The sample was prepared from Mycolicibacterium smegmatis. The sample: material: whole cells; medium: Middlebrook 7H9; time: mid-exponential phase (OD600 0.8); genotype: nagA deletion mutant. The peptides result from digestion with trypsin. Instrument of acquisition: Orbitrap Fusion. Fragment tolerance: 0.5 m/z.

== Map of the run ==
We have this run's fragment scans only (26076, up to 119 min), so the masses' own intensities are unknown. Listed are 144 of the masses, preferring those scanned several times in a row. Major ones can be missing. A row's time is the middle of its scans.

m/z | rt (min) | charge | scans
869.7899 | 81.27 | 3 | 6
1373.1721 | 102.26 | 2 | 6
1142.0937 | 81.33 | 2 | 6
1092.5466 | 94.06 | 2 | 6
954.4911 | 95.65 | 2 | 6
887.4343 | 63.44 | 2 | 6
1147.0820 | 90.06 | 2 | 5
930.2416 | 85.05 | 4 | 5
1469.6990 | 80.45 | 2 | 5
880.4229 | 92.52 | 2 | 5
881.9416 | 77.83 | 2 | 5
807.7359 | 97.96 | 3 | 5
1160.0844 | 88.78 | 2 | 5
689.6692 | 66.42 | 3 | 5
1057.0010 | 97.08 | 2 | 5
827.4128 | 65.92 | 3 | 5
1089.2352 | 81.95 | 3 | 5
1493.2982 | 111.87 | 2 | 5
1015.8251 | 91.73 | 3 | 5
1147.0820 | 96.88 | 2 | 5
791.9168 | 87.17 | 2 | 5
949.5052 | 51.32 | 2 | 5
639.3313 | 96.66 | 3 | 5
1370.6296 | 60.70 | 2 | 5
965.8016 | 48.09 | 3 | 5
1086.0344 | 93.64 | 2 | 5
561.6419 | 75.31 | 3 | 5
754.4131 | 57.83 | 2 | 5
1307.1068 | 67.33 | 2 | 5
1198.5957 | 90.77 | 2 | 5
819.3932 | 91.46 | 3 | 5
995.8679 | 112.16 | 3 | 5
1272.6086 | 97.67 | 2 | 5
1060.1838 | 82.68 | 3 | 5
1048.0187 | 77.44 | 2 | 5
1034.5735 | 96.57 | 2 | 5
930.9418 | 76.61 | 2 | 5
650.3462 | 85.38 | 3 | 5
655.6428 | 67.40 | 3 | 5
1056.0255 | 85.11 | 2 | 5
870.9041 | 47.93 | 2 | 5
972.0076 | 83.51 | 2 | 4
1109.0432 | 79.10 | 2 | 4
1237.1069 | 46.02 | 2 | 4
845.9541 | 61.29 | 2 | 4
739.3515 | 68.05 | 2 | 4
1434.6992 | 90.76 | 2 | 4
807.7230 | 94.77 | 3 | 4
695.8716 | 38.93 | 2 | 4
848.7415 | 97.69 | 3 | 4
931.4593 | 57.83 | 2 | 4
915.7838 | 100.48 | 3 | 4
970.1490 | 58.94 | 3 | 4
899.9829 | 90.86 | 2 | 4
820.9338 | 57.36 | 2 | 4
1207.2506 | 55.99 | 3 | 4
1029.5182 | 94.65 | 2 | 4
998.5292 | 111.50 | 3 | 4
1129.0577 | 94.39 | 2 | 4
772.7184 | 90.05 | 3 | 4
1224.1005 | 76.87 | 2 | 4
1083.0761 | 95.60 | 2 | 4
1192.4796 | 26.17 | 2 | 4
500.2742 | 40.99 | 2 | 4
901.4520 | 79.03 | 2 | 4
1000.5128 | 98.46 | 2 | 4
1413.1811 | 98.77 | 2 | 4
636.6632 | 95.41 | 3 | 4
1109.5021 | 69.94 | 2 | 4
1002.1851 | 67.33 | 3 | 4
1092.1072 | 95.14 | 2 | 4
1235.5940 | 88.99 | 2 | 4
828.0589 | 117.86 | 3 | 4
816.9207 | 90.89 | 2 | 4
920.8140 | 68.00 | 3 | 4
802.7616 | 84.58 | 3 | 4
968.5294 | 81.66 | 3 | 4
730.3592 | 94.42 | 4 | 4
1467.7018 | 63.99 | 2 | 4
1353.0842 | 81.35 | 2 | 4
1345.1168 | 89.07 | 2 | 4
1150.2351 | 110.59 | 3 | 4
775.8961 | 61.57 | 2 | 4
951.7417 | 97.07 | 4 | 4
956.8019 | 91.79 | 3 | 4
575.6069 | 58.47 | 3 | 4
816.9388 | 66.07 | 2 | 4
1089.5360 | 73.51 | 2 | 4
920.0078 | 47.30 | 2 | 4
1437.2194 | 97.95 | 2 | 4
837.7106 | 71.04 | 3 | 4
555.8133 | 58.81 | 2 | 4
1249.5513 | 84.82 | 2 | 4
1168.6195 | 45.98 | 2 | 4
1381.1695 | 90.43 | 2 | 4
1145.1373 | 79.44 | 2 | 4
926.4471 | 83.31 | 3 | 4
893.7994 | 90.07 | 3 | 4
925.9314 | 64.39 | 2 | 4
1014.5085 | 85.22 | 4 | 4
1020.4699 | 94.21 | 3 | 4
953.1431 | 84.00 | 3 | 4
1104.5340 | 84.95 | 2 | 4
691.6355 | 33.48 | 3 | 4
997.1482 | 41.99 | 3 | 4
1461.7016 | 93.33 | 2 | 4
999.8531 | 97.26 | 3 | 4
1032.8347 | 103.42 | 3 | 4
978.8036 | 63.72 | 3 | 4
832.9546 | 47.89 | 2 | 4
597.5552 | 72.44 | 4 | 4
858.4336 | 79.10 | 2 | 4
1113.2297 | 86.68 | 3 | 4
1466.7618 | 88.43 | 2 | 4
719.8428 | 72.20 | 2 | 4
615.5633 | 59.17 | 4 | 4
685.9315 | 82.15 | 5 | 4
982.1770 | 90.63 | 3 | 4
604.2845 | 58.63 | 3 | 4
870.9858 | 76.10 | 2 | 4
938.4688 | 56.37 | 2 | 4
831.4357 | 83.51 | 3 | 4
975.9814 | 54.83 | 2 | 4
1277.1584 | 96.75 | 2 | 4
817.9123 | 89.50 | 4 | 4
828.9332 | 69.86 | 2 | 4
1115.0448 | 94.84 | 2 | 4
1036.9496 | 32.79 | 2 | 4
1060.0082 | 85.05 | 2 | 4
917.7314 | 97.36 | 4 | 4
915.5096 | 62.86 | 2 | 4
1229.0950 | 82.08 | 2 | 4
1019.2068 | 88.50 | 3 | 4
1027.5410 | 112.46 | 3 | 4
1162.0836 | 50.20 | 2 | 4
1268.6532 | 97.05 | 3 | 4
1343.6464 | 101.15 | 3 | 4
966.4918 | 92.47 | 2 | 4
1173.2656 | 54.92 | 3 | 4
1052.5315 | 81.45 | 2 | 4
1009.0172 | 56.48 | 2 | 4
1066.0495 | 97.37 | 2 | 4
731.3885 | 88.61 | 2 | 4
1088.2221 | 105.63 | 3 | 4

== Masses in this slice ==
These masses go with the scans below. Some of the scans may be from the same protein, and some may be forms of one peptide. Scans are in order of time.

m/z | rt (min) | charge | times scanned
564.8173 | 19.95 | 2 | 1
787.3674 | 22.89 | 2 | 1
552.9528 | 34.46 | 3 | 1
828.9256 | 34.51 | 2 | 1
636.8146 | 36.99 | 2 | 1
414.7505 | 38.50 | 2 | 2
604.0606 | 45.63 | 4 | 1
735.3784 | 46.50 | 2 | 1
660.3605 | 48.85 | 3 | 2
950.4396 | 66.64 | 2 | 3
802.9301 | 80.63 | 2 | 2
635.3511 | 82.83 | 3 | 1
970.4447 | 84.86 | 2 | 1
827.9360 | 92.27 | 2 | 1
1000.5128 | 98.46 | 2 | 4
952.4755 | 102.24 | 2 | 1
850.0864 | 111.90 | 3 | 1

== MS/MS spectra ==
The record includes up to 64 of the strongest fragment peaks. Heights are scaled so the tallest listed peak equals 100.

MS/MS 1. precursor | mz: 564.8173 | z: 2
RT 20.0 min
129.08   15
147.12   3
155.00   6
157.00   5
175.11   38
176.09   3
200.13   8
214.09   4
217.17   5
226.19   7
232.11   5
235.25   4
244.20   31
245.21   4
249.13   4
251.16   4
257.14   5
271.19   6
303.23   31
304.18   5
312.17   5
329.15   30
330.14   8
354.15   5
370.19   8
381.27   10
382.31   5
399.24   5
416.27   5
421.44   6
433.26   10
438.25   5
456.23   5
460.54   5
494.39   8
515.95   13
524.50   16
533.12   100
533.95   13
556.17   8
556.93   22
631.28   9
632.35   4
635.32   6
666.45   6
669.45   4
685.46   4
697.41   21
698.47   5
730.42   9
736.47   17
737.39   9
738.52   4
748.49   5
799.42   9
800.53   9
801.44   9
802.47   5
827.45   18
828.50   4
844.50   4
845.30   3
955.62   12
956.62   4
Fragment matches:
147.12 → y1
244.20 → y2
381.27 → y3
494.39 → y4
631.28 → y5
730.42 → y6
801.44 → y7
129.08 → b2
200.13 → b3
399.24 → b5
635.32 → b7
748.49 → b8
226.19 → y2-H2O
632.35 → y5 M+1
802.47 → y7 M+1
Hits: {"AGAQAVHLHPK": "fairly high"}

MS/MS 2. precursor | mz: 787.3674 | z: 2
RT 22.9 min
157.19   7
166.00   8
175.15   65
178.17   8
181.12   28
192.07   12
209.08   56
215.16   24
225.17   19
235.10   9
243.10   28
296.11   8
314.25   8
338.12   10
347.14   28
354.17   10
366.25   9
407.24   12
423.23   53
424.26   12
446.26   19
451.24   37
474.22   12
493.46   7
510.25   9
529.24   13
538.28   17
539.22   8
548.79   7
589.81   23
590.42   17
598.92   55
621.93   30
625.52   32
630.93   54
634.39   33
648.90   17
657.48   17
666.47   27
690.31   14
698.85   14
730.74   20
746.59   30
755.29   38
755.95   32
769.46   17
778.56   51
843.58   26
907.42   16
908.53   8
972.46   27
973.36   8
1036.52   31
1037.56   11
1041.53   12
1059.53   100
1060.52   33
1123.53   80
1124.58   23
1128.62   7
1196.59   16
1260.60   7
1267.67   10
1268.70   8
Fragment matches:
175.15 → y1
347.14 → y3
446.26 → y4
907.42 → y8
1036.52 → y9
1123.53 → y10
1260.60 → y11
630.93 → y11++
666.47 → y12++
243.10 → b2
314.25 → b3
451.24 → b4
538.28 → b5
1128.62 → b10
157.19 → y1-H2O
657.48 → y12-H2O++
225.17 → b2-H2O
296.11 → b3-H2O
1267.67 → b12-NH3
215.16 → a2
423.23 → a4
510.25 → a5
778.56 → p-H2O++
539.22 → b5 M+1
908.53 → y8 M+1
1037.56 → y9 M+1
1124.58 → y10 M+1
1268.70 → b12-NH3 M+1
Hits: {"IEAHSENTVM(+15.99)VGDR": "high"}

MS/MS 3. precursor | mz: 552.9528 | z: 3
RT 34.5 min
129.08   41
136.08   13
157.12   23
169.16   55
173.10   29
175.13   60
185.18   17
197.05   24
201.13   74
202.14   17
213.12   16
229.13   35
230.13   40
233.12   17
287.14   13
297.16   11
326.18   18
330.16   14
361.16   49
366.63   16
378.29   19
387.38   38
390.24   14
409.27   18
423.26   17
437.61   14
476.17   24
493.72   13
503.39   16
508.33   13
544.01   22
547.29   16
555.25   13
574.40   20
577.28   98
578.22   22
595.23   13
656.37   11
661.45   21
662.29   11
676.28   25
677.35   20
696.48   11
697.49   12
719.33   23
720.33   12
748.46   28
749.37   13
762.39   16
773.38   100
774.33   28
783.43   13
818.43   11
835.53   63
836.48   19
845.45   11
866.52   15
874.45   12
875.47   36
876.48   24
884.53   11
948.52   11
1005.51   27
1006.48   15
Fragment matches:
175.13 → y1
361.16 → y3
476.17 → y4
577.28 → y5
676.28 → y6
773.38 → y7
387.38 → y7++
874.45 → y8
229.13 → b2
330.16 → b3
230.13 → b4++
555.25 → b5
783.43 → b7
884.53 → b8
157.12 → y1-H2O
201.13 → a2
547.29 → p-H2O+++
578.22 → y5 M+1
774.33 → y7 M+1
Hits: {"VETKPDLTPVTDADR": "high"}

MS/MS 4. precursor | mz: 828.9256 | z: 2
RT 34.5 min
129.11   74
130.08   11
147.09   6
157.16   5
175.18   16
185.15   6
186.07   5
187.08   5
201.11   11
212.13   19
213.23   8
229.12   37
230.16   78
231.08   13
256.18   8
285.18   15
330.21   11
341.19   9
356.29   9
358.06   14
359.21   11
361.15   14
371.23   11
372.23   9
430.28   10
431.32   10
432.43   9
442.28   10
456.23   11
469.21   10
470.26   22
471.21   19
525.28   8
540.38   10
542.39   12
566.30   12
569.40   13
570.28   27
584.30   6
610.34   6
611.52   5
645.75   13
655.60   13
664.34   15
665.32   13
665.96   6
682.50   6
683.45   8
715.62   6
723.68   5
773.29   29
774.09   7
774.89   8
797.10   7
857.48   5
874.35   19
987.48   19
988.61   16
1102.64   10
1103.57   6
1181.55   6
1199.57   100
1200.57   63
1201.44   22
The same neutral mass as scan 3, at another charge and at about the same time. Recurring here: that scan's b2, b3, y1, y3, y7 and y8.
Fragment matches:
175.18 → y1
361.15 → y3
773.29 → y7
874.35 → y8
987.48 → y9
1102.64 → y10
1199.57 → y11
664.34 → y12++
229.12 → b2
330.21 → b3
157.16 → y1-H2O
857.48 → y8-NH3
201.11 → a2
430.28 → a4
1103.57 → y10 M+1
1200.57 → y11 M+1
Hits: {"VETKPDLTPVTDADR": "high"}

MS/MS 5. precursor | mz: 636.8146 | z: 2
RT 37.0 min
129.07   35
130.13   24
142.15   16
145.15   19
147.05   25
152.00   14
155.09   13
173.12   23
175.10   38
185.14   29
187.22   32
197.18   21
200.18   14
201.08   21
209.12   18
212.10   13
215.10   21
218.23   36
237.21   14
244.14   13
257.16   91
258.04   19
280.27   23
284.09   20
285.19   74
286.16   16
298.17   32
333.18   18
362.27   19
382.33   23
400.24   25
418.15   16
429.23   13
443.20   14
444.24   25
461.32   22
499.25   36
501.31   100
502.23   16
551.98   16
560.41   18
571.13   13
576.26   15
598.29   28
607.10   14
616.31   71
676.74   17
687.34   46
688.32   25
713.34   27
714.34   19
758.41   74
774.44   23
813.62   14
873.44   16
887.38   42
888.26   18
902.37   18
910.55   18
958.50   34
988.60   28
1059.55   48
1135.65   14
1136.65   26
Fragment matches:
147.05 → y1
218.23 → y2
333.18 → y3
461.32 → y4
560.41 → y5
774.44 → y7
873.44 → y8
988.60 → y9
1135.65 → y10
285.19 → b2
400.24 → b3
499.25 → b4
598.29 → b5
713.34 → b6
129.07 → y1-H2O
200.18 → y2-H2O
444.24 → y4-NH3
257.16 → a2
Hits: {"HFDVVDVQDAK": "high"}

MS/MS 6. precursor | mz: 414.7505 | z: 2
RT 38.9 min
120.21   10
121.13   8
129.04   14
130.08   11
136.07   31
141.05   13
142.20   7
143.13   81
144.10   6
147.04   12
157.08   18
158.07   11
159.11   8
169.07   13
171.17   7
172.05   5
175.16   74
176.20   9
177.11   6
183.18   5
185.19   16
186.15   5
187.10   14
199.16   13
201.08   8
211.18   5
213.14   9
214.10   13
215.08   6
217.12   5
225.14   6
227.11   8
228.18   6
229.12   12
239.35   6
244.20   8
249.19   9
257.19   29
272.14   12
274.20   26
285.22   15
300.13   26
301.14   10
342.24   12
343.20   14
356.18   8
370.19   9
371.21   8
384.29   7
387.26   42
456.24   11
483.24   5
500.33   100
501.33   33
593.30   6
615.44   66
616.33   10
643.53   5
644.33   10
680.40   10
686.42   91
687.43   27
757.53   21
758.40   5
Fragment matches:
175.16 → y1
274.20 → y2
387.26 → y3
500.33 → y4
615.44 → y5
686.42 → y6
757.53 → y7
143.13 → b2
214.10 → b3
157.08 → y1-H2O
257.19 → y2-NH3
483.24 → y4-NH3
501.33 → y4 M+1
616.33 → y5 M+1
687.43 → y6 M+1
758.40 → y7 M+1
Hits: {"AAADLLVR": "high"}

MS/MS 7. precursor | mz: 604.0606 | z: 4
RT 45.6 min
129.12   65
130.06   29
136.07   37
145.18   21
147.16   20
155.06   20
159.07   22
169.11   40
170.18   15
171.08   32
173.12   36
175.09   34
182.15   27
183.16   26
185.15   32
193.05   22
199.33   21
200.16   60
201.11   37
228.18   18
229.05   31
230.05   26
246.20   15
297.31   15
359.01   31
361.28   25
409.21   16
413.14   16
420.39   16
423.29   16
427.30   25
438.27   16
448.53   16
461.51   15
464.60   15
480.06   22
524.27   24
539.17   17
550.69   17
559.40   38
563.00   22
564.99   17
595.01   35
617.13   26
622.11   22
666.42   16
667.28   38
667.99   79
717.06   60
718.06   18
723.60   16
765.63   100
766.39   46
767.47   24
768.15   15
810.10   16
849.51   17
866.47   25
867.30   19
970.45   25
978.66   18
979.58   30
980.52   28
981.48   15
Against scan 3, this peptide measures about 756.38 Da heavier. The peaks in common include that scan's b2 and y1. Moved by the same mass, divided by the ion's charge: that scan's y7++ to 765.63 (y14++ here).
Fragment matches:
175.09 → y1
559.40 → y10++
617.13 → y11++
667.28 → y12++
717.06 → y13++
765.63 → y14++
978.66 → y18++
229.05 → b2
866.47 → b8-H2O
Hits: {"VETKPDLTPVTDADRGAEETLR": "fairly high"}

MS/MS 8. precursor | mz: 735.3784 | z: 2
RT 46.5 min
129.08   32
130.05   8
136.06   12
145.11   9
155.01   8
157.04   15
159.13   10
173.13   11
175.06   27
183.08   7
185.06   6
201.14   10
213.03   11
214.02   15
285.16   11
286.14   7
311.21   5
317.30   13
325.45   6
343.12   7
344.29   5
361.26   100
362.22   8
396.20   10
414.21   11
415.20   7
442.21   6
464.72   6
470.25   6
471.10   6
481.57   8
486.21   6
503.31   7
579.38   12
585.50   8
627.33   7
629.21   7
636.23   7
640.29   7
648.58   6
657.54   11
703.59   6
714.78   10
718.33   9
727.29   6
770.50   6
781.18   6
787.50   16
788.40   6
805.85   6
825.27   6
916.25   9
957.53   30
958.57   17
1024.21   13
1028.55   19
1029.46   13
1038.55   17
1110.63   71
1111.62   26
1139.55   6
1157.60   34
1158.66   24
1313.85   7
Fragment matches:
175.06 → y1
317.30 → y3
503.31 → y5
640.29 → y6
787.50 → y7
957.53 → y9
1028.55 → y10
1157.60 → y11
579.38 → y11++
1313.85 → y13
657.54 → y13++
157.04 → b2
214.02 → b3
442.21 → b5
1038.55 → b11
486.21 → y5-NH3
770.50 → y7-NH3
1139.55 → y11-H2O
129.08 → a2
285.16 → a4
414.21 → a5 or y4-H2O
788.40 → y7 M+1
958.57 → y9 M+1
1029.46 → y10 M+1
1158.66 → y11 M+1
Hits: {"GVGVEAGLFHADAAR": "high"}

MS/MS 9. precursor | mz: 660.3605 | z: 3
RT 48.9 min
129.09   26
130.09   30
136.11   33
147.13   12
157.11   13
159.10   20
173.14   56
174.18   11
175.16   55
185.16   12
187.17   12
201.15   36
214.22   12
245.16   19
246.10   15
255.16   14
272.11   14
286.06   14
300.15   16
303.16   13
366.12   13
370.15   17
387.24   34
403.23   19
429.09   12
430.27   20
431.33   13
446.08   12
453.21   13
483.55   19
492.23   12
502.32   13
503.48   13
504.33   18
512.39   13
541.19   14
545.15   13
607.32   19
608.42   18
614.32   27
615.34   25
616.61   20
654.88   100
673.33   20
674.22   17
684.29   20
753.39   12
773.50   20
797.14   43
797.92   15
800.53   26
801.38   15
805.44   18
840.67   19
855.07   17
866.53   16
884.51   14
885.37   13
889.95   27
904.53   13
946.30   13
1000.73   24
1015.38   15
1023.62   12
Fragment matches:
175.16 → y1
187.17 → y3++
430.27 → y4
614.32 → y6
797.14 → y15++
387.24 → b3
684.29 → b6
884.51 → b8
492.23 → b9++
157.11 → y1-H2O
753.39 → y7-NH3
866.53 → y8-NH3
370.15 → b3-NH3
129.09 → a1
255.16 → b2-NH3 or y2-NH3
272.11 → b2 or y2
Hits: {"RDDAPEVTVLLRPSGTPR": "high"}

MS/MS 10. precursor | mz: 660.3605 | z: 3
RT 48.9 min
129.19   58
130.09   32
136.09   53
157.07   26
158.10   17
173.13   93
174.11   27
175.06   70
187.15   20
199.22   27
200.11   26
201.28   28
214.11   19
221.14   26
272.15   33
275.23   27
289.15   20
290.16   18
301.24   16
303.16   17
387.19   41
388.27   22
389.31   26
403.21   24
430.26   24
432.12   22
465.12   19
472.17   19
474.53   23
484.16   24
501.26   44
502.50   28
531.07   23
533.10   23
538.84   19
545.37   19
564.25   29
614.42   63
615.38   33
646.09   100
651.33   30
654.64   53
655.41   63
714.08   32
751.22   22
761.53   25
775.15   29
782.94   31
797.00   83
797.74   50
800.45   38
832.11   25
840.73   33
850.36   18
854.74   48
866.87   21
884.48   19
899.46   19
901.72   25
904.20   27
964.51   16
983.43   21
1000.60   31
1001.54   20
The same precursor as scan 9 and at about the same time. Shared peaks include that scan's b3, b8, y1, y3++, y4, y6 and y15++.
Fragment matches:
175.06 → y1
187.15 → y3++
430.26 → y4
614.42 → y6
761.53 → y14++
797.00 → y15++
387.19 → b3
884.48 → b8
983.43 → b9
157.07 → y1-H2O
129.19 → a1
272.15 → y2 or b2
854.74 → y16++ or b16++
654.64 → p-H2O+++
615.38 → y6 M+1
Hits: {"RDDAPEVTVLLRPSGTPR": "high"}

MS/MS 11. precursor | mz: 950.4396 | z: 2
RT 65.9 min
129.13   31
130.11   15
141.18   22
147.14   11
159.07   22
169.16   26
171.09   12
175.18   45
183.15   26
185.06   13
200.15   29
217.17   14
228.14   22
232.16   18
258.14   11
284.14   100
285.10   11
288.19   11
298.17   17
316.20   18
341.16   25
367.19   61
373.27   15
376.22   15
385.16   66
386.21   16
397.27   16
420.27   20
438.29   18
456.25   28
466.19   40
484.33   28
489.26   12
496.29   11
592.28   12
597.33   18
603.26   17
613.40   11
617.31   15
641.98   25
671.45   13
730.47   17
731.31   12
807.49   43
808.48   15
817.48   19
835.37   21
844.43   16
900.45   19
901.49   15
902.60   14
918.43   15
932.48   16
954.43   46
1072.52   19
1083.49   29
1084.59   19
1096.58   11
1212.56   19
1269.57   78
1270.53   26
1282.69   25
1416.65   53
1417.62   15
Fragment matches:
175.18 → y1
232.16 → y2
420.27 → y4
592.28 → y6
807.49 → y9
954.43 → y10
1083.49 → y11
1212.56 → y12
1269.57 → y13
1416.65 → y14
169.16 → b2
284.14 → b3
385.16 → b4
484.33 → b5
817.48 → b8
316.20 → y3-NH3
367.19 → b4-H2O
466.19 → b5-H2O
613.40 → b6-H2O
141.18 → a2
456.25 → a5
603.26 → a6
918.43 → a9
386.21 → b4 M+1
808.48 → y9 M+1
1084.59 → y11 M+1
1270.53 → y13 M+1
1417.62 → y14 M+1
Hits: {"PADTVFGEEFGGTTASTGR": "high"}

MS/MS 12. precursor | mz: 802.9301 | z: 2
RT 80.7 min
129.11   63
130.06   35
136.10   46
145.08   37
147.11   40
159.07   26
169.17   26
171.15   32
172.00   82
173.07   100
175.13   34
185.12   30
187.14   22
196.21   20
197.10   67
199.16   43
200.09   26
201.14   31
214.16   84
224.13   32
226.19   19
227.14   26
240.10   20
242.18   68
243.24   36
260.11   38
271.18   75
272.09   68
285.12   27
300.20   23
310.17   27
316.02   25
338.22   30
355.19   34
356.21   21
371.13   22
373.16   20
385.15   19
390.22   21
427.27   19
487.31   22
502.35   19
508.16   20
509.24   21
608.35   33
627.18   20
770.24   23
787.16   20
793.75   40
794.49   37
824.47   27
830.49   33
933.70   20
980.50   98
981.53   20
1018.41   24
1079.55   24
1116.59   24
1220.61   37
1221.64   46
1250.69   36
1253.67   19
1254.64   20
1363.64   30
Fragment matches:
147.11 → y1
260.11 → y2
373.16 → y3
502.35 → y4
980.50 → y8
1079.55 → y9
1250.69 → y11
1363.64 → y12
242.18 → b2
355.19 → b3
129.11 → y1-H2O
224.13 → b2-H2O
338.22 → b3-NH3
508.16 → b5-H2O
509.24 → b5-NH3
608.35 → b6-NH3
214.16 → a2
793.75 → p-H2O++
136.10 → immonium Y
981.53 → y8 M+1
Hits: {"QLIGNVGEEYELLK": "high"}

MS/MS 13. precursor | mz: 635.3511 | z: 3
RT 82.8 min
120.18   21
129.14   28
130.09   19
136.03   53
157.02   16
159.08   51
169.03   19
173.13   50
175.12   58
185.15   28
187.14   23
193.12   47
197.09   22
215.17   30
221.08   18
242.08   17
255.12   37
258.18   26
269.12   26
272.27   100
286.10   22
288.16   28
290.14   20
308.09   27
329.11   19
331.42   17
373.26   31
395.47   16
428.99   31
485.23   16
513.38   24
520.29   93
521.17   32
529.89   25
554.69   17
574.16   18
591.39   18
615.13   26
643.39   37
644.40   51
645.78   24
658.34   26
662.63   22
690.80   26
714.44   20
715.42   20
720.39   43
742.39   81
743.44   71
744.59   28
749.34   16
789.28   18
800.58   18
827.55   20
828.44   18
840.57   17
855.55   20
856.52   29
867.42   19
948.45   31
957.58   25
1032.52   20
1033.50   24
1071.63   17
Fragment matches:
175.12 → y1
272.27 → y2
373.26 → y3
187.14 → y3++
520.29 → y4
720.39 → y6
948.45 → y8
286.10 → b2
643.39 → b5
742.39 → b6
855.55 → b7
255.12 → y2-NH3
1032.52 → y9-NH3
269.12 → b2-NH3
856.52 → b15-H2O++
258.18 → a2
714.44 → a6
827.55 → a7
120.18 → immonium F
521.17 → y4 M+1
Hits: {"ERPFLVLTNNSIFTPR": "high"}

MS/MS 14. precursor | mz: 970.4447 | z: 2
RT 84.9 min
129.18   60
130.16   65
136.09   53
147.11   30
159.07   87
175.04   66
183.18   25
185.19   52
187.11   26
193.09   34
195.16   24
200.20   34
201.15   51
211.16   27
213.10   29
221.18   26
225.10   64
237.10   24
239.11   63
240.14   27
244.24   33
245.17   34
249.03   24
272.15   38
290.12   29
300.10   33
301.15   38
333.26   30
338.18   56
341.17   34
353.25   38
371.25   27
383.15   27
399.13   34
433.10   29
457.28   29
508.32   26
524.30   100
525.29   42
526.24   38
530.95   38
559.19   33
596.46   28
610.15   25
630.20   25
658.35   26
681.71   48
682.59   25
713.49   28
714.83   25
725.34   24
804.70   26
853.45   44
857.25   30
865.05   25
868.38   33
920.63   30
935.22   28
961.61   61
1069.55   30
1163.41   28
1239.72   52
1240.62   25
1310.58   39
Fragment matches:
175.04 → y1
338.18 → y2
524.30 → y3
853.45 → y6
1069.55 → y8
1239.72 → y10
1310.58 → y11
239.11 → b2
630.20 → b5
221.18 → b2-H2O
211.16 → a2
961.61 → p-H2O++
136.09 → immonium Y
159.07 → immonium W
525.29 → y3 M+1
1240.62 → y10 M+1
Hits: {"HTDFEAGLTDTIDWYR": "high"}

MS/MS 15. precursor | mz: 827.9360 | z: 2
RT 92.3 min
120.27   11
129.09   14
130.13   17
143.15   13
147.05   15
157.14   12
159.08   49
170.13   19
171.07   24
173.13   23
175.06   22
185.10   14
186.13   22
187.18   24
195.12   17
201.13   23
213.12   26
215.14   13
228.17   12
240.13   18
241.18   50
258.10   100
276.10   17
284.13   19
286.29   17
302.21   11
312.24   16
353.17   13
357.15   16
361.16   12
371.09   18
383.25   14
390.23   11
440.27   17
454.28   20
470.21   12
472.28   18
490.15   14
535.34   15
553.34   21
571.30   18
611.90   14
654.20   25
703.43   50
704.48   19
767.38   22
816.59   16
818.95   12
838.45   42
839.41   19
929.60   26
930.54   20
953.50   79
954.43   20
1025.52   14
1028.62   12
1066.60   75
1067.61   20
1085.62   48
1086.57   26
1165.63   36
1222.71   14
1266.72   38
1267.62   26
Fragment matches:
175.06 → y1
390.23 → y4
553.34 → y5
654.20 → y6
767.38 → y7
838.45 → y8
953.50 → y9
1066.60 → y10
1165.63 → y11
1266.72 → y12
276.10 → b3
490.15 → b5
157.14 → y1-H2O
171.07 → b2-H2O
258.10 → b3-H2O
472.28 → b5-H2O
571.30 → b6-H2O
361.16 → a4
818.95 → p-H2O++
839.41 → y8 M+1
954.43 → y9 M+1
1067.61 → y10 M+1
1267.62 → y12 M+1
Hits: {"TSSITVLDALTYAGSR": "high"}

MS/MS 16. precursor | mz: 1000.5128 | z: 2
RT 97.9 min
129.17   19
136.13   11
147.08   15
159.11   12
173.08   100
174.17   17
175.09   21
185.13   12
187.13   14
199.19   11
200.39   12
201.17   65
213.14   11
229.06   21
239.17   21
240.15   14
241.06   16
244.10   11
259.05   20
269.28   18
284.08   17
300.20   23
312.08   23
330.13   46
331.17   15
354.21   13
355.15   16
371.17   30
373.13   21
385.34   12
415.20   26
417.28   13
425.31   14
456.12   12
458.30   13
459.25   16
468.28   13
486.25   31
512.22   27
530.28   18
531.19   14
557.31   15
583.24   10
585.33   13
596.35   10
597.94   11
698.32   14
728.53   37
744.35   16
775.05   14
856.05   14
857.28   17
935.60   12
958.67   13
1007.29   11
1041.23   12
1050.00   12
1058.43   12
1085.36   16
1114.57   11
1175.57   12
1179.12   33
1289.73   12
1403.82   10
Fragment matches:
175.09 → y1
728.53 → y6
958.67 → y8
244.10 → b3
129.17 → a2
Hits: {"GVSIDGTAEIVDDPETLLR": "medium"}

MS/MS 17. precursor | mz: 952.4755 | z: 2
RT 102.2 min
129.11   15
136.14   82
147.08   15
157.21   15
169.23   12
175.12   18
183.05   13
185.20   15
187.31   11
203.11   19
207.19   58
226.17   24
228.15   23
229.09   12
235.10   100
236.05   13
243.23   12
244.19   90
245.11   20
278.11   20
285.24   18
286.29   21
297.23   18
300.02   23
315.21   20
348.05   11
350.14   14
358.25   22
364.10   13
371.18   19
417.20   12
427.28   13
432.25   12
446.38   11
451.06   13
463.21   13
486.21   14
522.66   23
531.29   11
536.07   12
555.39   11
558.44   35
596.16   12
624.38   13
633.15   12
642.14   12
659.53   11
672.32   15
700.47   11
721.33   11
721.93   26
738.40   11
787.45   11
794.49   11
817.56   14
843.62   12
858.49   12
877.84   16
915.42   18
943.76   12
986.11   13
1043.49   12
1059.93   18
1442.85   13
Fragment matches:
147.08 → y1
244.19 → y2
315.21 → y3
558.44 → y5
915.42 → y8
1043.49 → y9
721.33 → y13++
235.10 → b2
348.05 → b3
463.21 → b4
129.11 → y1-H2O
226.17 → y2-H2O
297.23 → y3-H2O
207.19 → a2
943.76 → p-H2O++
Hits: {"YAIDPSTLQDELGWAPK": "high"}

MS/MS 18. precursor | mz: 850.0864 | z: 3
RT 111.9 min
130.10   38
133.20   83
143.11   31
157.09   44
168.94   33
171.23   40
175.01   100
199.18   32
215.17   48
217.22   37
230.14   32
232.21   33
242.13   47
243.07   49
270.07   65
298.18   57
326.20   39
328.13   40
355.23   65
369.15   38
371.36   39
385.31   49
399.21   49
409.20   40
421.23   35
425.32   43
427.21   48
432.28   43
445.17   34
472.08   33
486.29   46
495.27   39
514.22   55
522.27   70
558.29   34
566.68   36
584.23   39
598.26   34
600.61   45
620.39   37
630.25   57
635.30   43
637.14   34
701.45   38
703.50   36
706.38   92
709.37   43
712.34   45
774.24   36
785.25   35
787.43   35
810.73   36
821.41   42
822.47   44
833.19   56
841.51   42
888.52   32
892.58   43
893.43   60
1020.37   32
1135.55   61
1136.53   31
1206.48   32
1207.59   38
Fragment matches:
175.01 → y1
421.23 → y3
522.27 → y4
635.30 → y5
706.38 → y6
821.41 → y7
892.58 → y8
1020.37 → y9
1135.55 → y10
1206.48 → y11
157.09 → y1-H2O
1136.53 → y10 M+1
Hits: {"STVADDLTLALELADQADALTMDR": "fairly high"}

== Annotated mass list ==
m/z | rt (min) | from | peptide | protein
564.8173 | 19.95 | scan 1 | AGAQAVHLHPK | 3-keto-5-aminohexanoate cleavage enzyme (A0R3W1)
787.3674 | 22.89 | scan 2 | IEAHSENTVM(+15.99)VGDR | HAD-superfamily protein hydrolase, subfamily protein IIA (A0QV53)
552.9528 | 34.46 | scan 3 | VETKPDLTPVTDADR | Histidinol-phosphatase (A0QU56)
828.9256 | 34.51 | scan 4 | VETKPDLTPVTDADR | Histidinol-phosphatase (A0QU56)
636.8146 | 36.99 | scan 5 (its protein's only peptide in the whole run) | HFDVVDVQDAK | SnoaL-like domain-containing protein (A0QTX6) (rests on one peptide)
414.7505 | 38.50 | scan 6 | AAADLLVR | rmlB
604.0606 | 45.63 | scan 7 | VETKPDLTPVTDADRGAEETLR | Histidinol-phosphatase (A0QU56)
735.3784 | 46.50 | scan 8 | GVGVEAGLFHADAAR | 3-keto-5-aminohexanoate cleavage enzyme (A0R3W1)
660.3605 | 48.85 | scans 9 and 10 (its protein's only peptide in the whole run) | RDDAPEVTVLLRPSGTPR | Isoflavone reductase (A0QXQ2) (rests on one peptide)
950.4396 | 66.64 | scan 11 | PADTVFGEEFGGTTASTGR | Histidinol-phosphatase (A0QU56)
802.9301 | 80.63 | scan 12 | QLIGNVGEEYELLK | Flavin-dependent monooxygenase, oxygenase subunit HsaA (I7FLY1)
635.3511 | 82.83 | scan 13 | ERPFLVLTNNSIFTPR | HAD-superfamily protein hydrolase, subfamily protein IIA (A0QV53)
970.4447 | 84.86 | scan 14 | HTDFEAGLTDTIDWYR | rmlB
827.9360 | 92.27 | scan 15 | TSSITVLDALTYAGSR | rmlB
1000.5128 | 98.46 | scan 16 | GVSIDGTAEIVDDPETLLR (uncertain) | Pyridoxamine 5'-phosphate oxidase family protein (A0QNH8), if the peptide is right
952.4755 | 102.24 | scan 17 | YAIDPSTLQDELGWAPK | rmlB
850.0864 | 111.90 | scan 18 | STVADDLTLALELADQADALTMDR | Histidinol-phosphatase (A0QU56)

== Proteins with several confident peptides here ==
- Scans 1 and 8: 2 peptides of 3-keto-5-aminohexanoate cleavage enzyme (MSMEG_5614, A0R3W1). These scans cover residues 42-52 and 130-144 of its 242 residues.
- Scans 2 and 13: 2 peptides of HAD-superfamily protein hydrolase, subfamily protein IIA (MSMEG_2451, A0QV53). These scans cover residues 38-53 and 196-209 of its 258 residues.
- Scans 3, 4, 7, 11 and 18: 4 peptides of Histidinol-phosphatase (MSMEG_2083, A0QU56). These scans cover residues 2-25, 33-54 and 62-80 of its 260 residues.
- Scans 6, 14, 15 and 17: 4 peptides of dTDP-glucose 4,6-dehydratase (rmlB, A0QSK6). These scans cover residues 26-41, 152-159 and 277-309 of its 331 residues.